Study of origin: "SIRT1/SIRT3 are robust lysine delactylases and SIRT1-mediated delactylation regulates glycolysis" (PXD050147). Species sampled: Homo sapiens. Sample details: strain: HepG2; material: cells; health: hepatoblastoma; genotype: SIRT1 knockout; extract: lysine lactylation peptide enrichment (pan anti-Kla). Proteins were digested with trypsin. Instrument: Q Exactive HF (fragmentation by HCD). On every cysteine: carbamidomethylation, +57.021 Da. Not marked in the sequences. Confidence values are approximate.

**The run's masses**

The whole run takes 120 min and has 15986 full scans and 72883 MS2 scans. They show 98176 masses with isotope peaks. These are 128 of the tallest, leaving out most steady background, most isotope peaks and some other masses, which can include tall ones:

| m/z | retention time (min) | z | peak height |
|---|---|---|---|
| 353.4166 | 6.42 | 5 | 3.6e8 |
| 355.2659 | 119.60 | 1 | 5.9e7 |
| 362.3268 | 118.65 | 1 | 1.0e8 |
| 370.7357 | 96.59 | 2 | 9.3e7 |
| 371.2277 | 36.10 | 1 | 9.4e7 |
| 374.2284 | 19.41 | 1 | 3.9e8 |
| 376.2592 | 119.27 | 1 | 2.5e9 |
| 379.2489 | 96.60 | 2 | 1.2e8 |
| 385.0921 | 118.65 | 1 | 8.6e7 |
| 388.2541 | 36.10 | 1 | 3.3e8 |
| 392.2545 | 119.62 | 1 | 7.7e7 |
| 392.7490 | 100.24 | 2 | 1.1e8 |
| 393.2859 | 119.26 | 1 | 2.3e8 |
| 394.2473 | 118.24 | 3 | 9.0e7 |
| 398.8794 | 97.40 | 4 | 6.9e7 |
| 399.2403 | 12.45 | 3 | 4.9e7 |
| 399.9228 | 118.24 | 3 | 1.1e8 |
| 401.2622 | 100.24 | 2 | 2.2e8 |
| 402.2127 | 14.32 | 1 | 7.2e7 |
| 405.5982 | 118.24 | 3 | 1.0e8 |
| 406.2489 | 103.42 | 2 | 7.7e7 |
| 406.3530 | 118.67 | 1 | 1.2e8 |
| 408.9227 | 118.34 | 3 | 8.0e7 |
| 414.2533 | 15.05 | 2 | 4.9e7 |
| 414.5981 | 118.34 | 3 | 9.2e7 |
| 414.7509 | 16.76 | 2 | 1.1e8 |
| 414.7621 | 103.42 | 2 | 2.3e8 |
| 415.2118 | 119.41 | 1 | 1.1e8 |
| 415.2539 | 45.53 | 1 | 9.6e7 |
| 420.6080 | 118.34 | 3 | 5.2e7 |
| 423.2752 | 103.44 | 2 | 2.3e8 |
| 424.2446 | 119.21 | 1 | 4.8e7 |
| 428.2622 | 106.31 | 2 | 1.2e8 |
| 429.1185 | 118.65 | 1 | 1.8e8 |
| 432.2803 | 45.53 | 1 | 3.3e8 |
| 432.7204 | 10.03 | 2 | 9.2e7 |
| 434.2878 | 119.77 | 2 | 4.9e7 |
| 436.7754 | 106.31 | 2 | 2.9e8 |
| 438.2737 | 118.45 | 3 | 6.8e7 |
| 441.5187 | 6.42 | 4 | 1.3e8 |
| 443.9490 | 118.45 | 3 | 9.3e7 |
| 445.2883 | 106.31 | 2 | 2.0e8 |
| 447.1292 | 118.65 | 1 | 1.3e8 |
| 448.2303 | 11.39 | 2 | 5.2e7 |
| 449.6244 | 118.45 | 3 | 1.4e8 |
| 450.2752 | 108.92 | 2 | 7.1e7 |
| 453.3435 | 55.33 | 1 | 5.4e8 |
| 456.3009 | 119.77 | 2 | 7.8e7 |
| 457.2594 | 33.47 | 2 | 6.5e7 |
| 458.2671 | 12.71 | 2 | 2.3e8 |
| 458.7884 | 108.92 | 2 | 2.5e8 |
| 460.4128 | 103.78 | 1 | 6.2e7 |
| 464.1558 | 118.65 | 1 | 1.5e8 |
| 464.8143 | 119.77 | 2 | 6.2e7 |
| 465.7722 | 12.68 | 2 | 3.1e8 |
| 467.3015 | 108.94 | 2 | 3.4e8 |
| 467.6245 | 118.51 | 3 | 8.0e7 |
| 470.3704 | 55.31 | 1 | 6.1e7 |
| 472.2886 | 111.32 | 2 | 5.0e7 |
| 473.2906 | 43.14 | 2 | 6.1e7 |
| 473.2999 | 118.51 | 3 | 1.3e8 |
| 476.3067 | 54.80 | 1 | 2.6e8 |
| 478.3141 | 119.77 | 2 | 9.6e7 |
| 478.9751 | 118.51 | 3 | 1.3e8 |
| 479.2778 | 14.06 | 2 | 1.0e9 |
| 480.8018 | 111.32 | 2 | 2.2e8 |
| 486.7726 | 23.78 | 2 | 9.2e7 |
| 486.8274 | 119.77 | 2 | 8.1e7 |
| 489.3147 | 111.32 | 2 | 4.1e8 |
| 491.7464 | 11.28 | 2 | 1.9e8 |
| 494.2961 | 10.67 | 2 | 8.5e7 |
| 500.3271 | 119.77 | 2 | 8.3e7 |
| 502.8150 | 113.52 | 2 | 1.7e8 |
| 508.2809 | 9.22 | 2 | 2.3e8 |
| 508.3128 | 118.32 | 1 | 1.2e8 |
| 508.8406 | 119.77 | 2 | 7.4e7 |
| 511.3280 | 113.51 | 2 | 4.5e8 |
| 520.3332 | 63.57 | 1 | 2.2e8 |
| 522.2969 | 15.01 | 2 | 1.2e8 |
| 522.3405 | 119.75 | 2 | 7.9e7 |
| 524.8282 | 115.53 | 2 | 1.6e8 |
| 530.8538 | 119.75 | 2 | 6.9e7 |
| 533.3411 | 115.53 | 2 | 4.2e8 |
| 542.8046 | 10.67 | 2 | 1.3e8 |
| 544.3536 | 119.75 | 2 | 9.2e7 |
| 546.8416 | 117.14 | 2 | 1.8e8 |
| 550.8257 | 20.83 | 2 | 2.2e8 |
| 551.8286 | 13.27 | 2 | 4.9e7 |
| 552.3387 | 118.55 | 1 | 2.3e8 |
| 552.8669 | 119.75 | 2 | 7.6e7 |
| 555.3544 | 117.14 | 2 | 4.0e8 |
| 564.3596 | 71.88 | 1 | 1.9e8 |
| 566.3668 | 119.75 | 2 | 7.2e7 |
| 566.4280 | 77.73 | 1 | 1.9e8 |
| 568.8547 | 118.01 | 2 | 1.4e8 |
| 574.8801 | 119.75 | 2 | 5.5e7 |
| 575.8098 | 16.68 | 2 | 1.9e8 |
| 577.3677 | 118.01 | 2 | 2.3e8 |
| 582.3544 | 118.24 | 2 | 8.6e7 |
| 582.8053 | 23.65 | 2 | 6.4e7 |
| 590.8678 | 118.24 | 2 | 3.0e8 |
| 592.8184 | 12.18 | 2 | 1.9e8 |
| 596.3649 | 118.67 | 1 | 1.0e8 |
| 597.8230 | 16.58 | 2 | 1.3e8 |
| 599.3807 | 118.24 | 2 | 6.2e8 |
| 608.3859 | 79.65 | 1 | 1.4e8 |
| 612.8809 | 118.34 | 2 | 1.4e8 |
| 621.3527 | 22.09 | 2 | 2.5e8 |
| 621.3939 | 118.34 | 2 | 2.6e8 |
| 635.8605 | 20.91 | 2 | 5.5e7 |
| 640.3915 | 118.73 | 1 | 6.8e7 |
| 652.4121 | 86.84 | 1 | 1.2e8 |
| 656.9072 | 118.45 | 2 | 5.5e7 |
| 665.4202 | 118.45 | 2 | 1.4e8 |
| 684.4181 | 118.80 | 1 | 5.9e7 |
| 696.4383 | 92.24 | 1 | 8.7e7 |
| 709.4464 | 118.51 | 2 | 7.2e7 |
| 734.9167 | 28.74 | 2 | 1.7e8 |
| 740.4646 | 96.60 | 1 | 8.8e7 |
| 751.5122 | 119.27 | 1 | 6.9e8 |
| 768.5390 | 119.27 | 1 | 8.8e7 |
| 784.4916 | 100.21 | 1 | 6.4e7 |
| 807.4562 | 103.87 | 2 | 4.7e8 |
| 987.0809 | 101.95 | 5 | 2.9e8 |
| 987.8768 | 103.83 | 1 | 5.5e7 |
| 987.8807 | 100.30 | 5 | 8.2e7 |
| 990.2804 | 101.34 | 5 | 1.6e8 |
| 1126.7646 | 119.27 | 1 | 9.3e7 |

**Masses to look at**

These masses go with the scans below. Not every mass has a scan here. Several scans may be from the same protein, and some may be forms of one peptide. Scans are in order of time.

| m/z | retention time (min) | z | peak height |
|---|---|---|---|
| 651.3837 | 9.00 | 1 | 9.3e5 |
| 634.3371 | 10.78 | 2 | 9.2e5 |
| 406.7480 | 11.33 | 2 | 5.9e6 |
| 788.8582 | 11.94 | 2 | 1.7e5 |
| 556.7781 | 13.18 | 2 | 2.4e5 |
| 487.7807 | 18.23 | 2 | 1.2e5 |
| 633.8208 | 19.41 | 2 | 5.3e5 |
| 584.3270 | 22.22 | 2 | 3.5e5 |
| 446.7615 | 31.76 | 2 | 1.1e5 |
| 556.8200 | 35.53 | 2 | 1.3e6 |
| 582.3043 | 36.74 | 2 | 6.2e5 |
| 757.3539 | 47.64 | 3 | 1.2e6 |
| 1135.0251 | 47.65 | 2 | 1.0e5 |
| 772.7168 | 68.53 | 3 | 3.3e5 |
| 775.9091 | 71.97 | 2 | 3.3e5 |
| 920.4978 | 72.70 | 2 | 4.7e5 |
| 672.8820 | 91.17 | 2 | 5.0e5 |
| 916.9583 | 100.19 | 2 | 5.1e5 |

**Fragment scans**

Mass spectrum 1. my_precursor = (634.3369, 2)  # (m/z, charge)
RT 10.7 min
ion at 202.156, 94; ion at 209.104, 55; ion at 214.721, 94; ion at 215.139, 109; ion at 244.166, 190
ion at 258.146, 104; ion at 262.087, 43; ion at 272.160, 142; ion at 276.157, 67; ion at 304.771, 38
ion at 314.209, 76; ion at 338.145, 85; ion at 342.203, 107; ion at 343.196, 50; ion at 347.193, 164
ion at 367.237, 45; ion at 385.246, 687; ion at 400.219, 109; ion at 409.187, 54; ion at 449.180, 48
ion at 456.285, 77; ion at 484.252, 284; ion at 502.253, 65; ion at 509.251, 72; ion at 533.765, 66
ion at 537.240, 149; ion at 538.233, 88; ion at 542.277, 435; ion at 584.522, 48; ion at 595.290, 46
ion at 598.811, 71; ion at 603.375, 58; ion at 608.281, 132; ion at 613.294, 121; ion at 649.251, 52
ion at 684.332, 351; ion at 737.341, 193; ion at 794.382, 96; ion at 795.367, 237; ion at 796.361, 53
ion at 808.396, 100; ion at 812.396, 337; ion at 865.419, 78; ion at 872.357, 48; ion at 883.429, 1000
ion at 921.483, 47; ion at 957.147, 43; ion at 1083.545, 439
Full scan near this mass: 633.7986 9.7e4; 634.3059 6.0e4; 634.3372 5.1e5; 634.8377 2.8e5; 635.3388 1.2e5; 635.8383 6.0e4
Assignments:
  209.10 HA internal
  244.17 K[+72.0211]A-CO internal
  258.15 y2-H2O
  272.16 K[+72.0211]A internal
  276.16 y2
  314.21 LK[+72.0211] internal
  338.15 AEH internal
  347.19 y3
  367.24 b3-H2O
  385.25 b3
  400.22 K[+72.0211]AQ internal
  409.19 AEHA internal
  456.29 b4
  484.25 y4
  533.77 y9-NH3 2+
  542.28 y9 2+
  595.29 y5-H2O
  613.29 y5
  684.33 y6
  794.38 y7-H2O
  795.37 y7-NH3
  812.40 y7
  865.42 y8-H2O
  883.43 y8
  921.48 b8
  1083.55 y9
Suggested sequence: ALK[+72.0211]AQAEHAEK (75%) / anything else (25%)

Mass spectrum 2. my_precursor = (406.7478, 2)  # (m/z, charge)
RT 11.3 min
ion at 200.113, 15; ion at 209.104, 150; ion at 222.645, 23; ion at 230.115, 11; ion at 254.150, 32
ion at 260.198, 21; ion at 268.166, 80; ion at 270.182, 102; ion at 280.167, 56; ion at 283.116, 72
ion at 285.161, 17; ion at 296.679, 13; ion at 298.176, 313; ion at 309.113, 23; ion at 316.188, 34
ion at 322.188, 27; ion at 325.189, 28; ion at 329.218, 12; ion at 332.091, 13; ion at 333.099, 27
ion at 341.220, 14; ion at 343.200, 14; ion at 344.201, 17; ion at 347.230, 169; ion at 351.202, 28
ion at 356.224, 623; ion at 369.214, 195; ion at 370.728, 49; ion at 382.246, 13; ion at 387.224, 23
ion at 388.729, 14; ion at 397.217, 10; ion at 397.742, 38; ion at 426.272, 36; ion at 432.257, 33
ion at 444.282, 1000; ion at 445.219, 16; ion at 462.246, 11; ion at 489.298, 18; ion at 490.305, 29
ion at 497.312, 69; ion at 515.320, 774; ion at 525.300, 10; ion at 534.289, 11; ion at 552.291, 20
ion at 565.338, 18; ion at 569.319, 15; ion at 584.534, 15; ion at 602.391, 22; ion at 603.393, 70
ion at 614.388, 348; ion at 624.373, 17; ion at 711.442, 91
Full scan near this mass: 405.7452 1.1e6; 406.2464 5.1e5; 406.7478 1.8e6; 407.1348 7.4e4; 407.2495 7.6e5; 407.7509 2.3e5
Assignments:
  268.17 PVA internal
  270.18 a3
  280.17 b3-H2O
  298.18 b3
  329.22 y2-H2O
  341.22 a4
  347.23 y2
  351.20 b4-H2O
  356.22 y6 2+
  369.21 b4
  397.74 precursor-H2O 2+
  426.27 y3-H2O
  444.28 y3
  497.31 y4-H2O
  515.32 y4
  565.34 PVAPK[+72.0211] internal
  614.39 y5
  711.44 y6
Suggested sequence: TPVAPK[+72.0211]K (50%) / TPVAPKK[+72.0211] (25%) / anything else (25%)

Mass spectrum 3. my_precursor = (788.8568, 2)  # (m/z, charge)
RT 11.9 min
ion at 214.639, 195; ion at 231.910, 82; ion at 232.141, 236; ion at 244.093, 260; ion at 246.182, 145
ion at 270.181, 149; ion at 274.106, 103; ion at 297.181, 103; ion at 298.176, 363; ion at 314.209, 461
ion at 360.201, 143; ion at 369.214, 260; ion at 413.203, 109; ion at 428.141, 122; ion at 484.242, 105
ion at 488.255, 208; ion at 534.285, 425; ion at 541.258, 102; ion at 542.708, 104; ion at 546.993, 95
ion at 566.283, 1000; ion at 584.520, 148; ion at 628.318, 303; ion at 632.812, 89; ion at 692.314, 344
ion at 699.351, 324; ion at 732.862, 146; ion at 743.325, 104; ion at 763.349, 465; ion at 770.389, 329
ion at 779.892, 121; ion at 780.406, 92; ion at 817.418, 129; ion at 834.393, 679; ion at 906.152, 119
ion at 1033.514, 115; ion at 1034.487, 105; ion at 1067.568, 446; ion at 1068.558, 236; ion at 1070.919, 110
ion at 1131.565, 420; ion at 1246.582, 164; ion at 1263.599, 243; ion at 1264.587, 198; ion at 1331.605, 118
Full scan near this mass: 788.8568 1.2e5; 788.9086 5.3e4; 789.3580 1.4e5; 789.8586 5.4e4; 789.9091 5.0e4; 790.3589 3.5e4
Assignments:
  232.14 y2
  244.09 b3
  270.18 PK[+72.0211]-CO internal
  298.18 PK[+72.0211] internal
  360.20 y3
  369.21 PK[+72.0211]A internal
  413.20 DPK[+72.0211] internal
  428.14 b5-H2O
  484.24 DPK[+72.0211]A internal
  488.26 y5
  534.29 y11-CH4SO 2+
  566.28 y11 2+
  628.32 y7-CH4SO
  692.31 y7
  699.35 y8-CH4SO
  743.33 b7
  763.35 y8
  770.39 y9-CH4SO
  834.39 y9
  1034.49 y10
  1131.57 y11
  1246.58 y12
Suggested sequence: GDASDPK[+72.0211]AAGM[+15.9949]GAQGR (90%)

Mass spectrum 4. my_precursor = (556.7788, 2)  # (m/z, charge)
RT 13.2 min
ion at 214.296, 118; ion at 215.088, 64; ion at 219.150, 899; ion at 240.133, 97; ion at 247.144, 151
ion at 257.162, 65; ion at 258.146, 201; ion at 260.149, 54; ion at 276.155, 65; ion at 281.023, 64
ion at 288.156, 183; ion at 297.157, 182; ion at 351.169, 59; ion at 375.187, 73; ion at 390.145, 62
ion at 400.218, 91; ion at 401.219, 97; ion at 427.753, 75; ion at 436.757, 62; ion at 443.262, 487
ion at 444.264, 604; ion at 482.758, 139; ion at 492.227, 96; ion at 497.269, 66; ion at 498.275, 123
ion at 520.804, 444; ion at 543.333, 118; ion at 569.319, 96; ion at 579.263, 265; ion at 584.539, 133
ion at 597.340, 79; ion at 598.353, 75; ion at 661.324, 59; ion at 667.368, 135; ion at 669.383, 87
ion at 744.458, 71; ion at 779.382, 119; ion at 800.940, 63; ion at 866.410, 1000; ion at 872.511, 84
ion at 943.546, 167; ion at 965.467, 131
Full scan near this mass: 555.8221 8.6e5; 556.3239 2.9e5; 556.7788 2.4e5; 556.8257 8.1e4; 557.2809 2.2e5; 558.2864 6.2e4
Assignments:
  219.15 a2
  247.14 b2
  258.15 y2-H2O
  276.16 y2
  288.16 SK[+72.0211] internal
  375.19 SK[+72.0211]S internal
  492.23 y4
  579.26 y5
  779.38 y6
  866.41 y7
  965.47 y8
Suggested sequence: FVSK[+72.0211]SSEEK (90%)

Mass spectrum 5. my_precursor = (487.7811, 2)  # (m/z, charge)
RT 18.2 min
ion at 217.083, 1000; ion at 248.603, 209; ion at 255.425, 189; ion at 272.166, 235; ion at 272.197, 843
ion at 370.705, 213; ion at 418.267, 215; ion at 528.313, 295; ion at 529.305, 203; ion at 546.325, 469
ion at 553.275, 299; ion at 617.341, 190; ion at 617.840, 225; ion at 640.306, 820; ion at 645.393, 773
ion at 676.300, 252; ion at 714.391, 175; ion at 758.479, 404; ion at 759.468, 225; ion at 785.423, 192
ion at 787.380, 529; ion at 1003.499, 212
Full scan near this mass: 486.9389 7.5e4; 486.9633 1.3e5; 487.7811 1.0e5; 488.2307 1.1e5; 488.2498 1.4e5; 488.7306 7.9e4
Assignments:
  217.08 b2
  418.27 y3
  528.31 y4-H2O
  546.33 y4
  645.39 y5
  758.48 y6
Suggested sequence: SELVQK[+72.0211]AK (70%) / SELVQKAK[+72.0211] (5%) / anything else (25%)

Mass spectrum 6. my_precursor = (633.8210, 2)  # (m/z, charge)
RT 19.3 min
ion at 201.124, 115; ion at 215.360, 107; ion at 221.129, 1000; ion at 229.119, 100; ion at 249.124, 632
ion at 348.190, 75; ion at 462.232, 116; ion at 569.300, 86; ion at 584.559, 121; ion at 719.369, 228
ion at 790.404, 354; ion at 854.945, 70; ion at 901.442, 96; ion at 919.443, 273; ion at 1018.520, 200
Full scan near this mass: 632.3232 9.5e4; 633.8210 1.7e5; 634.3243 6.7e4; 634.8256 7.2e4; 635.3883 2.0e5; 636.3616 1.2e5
Assignments:
  201.12 VE-CO internal
  221.13 a2
  229.12 VE internal
  249.12 b2
  348.19 b3
  462.23 y4
  719.37 y6
  790.40 y7
  901.44 b8-H2O
  919.44 b8
  1018.52 y9
Suggested sequence: TFVEAGK[+72.0211]NNSK (70%) / anything else (30%)

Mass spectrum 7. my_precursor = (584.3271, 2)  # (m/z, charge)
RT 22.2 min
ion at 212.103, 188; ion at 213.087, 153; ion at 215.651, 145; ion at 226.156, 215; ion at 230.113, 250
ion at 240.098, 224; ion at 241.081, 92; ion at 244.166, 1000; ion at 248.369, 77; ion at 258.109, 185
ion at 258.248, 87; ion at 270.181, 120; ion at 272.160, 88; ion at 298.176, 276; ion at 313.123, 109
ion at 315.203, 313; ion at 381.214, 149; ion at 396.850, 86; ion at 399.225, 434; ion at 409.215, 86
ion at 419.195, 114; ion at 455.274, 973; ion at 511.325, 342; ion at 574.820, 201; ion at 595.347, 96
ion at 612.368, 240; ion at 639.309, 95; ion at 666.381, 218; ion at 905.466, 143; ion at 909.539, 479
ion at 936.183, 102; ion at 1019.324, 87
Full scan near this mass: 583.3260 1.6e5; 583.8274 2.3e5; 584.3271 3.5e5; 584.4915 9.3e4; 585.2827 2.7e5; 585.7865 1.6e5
Assignments:
  226.16 y2-H2O
  230.11 a2
  240.10 b2-H2O
  241.08 b2-NH3
  244.17 y2
  258.11 b2
  298.18 y3-NH3
  315.20 y3
  381.21 PK[+72.0211]T-H2O internal
  399.23 PK[+72.0211]T internal
  455.27 y8 2+
  511.33 y5
  574.82 precursor-H2O 2+
  595.35 y6-NH3
  612.37 y6
  666.38 PK[+72.0211]TPVA internal
  905.47 b8-H2O
  909.54 y8
Suggested sequence: QEPK[+72.0211]TPVAPK at M+1 (90%)

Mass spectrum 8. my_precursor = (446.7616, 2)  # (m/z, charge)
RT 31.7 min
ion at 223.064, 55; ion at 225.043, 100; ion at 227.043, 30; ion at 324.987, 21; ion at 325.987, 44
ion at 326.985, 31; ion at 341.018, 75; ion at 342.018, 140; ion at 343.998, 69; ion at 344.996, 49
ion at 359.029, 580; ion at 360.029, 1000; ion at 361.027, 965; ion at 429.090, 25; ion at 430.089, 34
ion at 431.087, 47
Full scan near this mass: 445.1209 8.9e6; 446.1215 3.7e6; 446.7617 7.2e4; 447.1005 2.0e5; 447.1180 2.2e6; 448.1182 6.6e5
Assignments: nothing assigned
Suggested sequence: unidentified

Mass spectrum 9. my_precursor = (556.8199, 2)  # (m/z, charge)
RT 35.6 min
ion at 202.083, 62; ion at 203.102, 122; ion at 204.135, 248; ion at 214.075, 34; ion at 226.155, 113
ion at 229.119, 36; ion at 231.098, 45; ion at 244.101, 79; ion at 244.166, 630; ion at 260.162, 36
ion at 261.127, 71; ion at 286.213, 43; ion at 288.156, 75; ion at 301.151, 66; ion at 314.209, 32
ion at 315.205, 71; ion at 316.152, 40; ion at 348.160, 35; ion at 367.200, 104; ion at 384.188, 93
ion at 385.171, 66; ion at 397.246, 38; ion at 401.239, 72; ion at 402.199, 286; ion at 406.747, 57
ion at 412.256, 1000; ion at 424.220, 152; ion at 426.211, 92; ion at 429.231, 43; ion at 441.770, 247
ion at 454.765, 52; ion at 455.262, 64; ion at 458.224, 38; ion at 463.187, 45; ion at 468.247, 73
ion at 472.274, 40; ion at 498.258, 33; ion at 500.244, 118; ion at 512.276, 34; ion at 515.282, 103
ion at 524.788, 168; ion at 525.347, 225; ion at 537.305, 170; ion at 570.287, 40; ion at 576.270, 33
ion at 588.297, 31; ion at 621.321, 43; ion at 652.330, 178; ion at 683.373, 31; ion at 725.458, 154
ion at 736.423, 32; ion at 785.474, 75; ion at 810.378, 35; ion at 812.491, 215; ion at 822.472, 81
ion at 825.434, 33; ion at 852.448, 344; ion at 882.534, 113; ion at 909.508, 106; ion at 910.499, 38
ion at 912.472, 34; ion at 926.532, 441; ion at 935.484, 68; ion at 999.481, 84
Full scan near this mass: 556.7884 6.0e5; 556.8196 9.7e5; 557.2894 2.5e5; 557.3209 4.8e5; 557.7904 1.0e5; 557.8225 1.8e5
Assignments:
  202.08 NS internal
  226.16 y2-H2O
  244.17 y2
  260.16 SK[+72.0211]-CO internal
  286.21 K[+72.0211]I-CO internal
  288.16 SK[+72.0211] internal
  301.15 b3
  314.21 K[+72.0211]I internal
  315.21 y3
  384.19 NSK[+72.0211]-H2O internal
  401.24 SK[+72.0211]I internal
  402.20 NSK[+72.0211] internal
  406.75 y7 2+
  412.26 y4
  454.77 y8-H2O 2+
  515.28 NSK[+72.0211]I internal
  570.29 b5-H2O
  588.30 b5
  683.37 b6-H2O
  725.46 y6
  812.49 y7
  852.45 b8-NH3
  909.51 y8-NH3
  926.53 y8
Suggested sequence: SVNSK[+72.0211]IPAPK (90%)

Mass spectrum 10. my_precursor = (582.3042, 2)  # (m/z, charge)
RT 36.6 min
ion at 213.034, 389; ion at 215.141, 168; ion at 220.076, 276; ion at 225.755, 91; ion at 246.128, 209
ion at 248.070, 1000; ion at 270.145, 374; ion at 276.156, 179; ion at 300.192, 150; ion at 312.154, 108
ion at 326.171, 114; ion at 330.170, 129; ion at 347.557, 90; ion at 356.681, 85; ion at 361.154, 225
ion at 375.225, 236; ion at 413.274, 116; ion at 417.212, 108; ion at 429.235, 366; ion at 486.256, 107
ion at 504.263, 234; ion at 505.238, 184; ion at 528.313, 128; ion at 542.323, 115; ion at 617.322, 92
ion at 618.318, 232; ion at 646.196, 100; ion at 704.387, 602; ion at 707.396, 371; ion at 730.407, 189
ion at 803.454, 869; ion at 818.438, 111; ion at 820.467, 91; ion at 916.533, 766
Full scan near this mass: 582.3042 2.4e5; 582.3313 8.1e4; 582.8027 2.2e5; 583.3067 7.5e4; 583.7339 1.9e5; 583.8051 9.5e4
Assignments:
  220.08 a2
  248.07 b2
  276.16 y2
  300.19 VK[+72.0211] internal
  361.15 b3
  375.23 y3
  413.27 LVK[+72.0211] internal
  429.24 VK[+72.0211]E internal
  486.26 y4-H2O
  504.26 y4
  542.32 LVK[+72.0211]E internal
  704.39 y5
  803.45 y6
  916.53 y7
Suggested sequence: SCLVK[+72.0211]EVEK (90%)

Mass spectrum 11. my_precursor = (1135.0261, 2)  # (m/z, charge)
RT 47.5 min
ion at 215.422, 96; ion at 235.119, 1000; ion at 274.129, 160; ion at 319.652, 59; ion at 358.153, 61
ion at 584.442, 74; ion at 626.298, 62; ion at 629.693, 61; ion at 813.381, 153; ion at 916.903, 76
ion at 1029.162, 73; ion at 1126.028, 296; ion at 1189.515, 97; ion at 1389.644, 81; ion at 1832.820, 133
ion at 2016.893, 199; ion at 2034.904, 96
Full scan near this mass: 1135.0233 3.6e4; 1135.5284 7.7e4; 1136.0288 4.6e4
Assignments:
  235.12 b2
  813.38 y6
  916.90 y16 2+
  1126.03 precursor-H2O 2+
  1189.52 y10
  1389.64 y11
  1832.82 y16
  2016.89 y18-H2O
  2034.90 y18
Suggested sequence: HPTTPSSTAK[+72.0211]SSSDSFEQFR (30%) / anything else (70%)

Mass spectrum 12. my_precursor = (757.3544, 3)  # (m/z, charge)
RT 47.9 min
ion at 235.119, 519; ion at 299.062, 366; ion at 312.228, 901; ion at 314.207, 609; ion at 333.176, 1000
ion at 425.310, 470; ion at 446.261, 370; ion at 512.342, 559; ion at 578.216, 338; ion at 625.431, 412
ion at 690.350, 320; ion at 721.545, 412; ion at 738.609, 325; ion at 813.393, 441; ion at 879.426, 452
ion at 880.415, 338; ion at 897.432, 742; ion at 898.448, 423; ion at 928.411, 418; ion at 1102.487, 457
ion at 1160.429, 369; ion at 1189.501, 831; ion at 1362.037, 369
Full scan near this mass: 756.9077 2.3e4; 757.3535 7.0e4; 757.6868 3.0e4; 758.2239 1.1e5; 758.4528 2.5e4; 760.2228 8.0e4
Assignments:
  235.12 b2
  813.39 y6
  880.42 b9
  928.41 y7
  1102.49 y9
  1189.50 y10
Suggested sequence: HPTTPSSTAK[+72.0211]SSSDSFEQFR at M+1 (40%) / anything else (60%)

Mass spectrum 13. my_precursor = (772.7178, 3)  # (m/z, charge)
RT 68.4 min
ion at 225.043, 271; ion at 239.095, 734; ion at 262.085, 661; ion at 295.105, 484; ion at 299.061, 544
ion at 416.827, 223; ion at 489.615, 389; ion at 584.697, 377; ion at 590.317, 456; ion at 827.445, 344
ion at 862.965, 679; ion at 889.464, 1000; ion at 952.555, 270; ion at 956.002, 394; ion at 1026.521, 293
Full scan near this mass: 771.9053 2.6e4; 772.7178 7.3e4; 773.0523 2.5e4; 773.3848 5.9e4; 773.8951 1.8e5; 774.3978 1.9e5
Assignments:
  262.09 b2
  590.32 y6
  827.45 y15 2+
  862.97 y16 2+
  889.46 y9
  956.00 y17 2+
  1026.52 y10
Suggested sequence: NM[+15.9949]GSWASLVQK[+72.0211]HPTTPSSTAK (35%) / anything else (65%)

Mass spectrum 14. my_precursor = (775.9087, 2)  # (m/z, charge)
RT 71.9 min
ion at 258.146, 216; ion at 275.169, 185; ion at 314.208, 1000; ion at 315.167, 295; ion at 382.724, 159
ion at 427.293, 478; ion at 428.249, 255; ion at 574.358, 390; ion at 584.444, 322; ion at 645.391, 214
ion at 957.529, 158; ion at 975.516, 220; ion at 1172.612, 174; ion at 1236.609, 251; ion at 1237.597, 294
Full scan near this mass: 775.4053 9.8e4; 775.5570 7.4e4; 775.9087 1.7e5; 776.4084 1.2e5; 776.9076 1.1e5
Assignments:
  258.15 y2-NH3
  275.17 y2
  314.21 b2
  315.17 K[+72.0211]N internal
  428.25 b3
  574.36 y5
  645.39 y6
  957.53 y9-H2O
  975.52 y9
  1236.61 y11
Suggested sequence: IK[+72.0211]NM[+15.9949]GSWASLVQK at M+1 (90%)

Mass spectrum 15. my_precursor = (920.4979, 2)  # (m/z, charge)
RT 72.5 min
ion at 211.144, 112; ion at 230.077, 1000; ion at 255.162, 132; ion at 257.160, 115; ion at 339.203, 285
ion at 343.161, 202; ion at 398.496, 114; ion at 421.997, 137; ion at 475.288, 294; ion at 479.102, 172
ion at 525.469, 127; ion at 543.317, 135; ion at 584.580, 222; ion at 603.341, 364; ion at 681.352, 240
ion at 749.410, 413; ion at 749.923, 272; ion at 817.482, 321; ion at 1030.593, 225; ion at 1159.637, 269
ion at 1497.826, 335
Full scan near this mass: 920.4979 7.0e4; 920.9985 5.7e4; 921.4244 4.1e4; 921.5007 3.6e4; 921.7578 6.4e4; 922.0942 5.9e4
Assignments:
  211.14 LP internal
  230.08 b2
  257.16 y2-H2O
  339.20 PLQ internal
  343.16 b3
  475.29 y3
  543.32 TIQK[+72.0211] internal
  603.34 y4
  681.35 b6
  749.41 y12 2+
  817.48 y6
  1030.59 y8
  1159.64 y9
  1497.83 y12
Suggested sequence: DNLPLQENVTIQK[+72.0211]QK (90%)

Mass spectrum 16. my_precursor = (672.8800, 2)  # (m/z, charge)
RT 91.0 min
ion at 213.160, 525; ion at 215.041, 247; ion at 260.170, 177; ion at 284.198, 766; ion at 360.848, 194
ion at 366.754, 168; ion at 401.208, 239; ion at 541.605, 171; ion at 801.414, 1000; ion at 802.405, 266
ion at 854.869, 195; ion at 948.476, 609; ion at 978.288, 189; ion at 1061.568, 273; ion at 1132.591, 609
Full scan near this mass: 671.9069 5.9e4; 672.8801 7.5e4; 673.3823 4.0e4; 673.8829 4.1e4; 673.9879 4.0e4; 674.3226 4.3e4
Assignments:
  213.16 b2
  284.20 b3
  401.21 y6 2+
  801.41 y6
  948.48 y7
  1061.57 y8
  1132.59 y9
Suggested sequence: IVALFPK[+72.0211]DVDR (40%) / anything else (60%)

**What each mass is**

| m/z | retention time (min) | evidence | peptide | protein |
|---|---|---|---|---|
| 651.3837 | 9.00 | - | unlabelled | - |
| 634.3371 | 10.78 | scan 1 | ALK[+72.0211]AQAEHAEK (uncertain) | BRD4, if the peptide is right |
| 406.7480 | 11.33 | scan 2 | TPVAPK[+72.0211]K (only a guess) | BRD4, if the peptide is right |
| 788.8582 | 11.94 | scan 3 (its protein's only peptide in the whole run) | GDASDPK[+72.0211]AAGM[+15.9949]GAQGR | ITPR3 (rests on one peptide) |
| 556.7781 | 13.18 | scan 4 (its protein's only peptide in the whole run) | FVSK[+72.0211]SSEEK | ACAP2 (rests on one peptide) |
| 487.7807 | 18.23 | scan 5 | SELVQK[+72.0211]AK (uncertain) | YWHAB, if the peptide is right |
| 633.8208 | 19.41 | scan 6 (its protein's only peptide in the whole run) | TFVEAGK[+72.0211]NNSK (uncertain) | BCCIP, if the peptide is right (rests on one peptide) |
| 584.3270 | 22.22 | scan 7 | QEPK[+72.0211]TPVAPK at M+1 | BRD4 |
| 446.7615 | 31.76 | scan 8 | unlabelled | - |
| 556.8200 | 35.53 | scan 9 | SVNSK[+72.0211]IPAPK | KIF2C |
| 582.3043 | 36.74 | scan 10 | SCLVK[+72.0211]EVEK | KIF2C |
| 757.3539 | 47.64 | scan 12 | HPTTPSSTAK[+72.0211]SSSDSFEQFR at M+1 (only a guess) | BRD4, if the peptide is right |
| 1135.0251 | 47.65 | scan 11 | HPTTPSSTAK[+72.0211]SSSDSFEQFR (only a guess) | BRD4, if the peptide is right |
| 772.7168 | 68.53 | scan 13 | NM[+15.9949]GSWASLVQK[+72.0211]HPTTPSSTAK (only a guess) | BRD4, if the peptide is right |
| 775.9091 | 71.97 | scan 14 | IK[+72.0211]NM[+15.9949]GSWASLVQK at M+1 | BRD4 |
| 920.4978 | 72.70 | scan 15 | DNLPLQENVTIQK[+72.0211]QK | KIF2C |
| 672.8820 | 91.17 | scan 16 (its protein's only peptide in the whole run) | IVALFPK[+72.0211]DVDR (only a guess) | PYGL, if the peptide is right (rests on one peptide) |
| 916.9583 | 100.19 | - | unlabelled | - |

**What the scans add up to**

- Scans 7 and 14: 2 peptides of Bromodomain-containing protein 4 (BRD4, O60885). These scans cover residues 1182-1191 and 1196-1208 of its 1362 residues. Scans 1, 2, 11, 12 and 13 may belong here too.
- Scans 9, 10 and 15: 3 peptides of Kinesin-like protein KIF2C (KIF2C, Q99661). These scans cover residues 78-92, 95-104 and 192-200 of its 725 residues.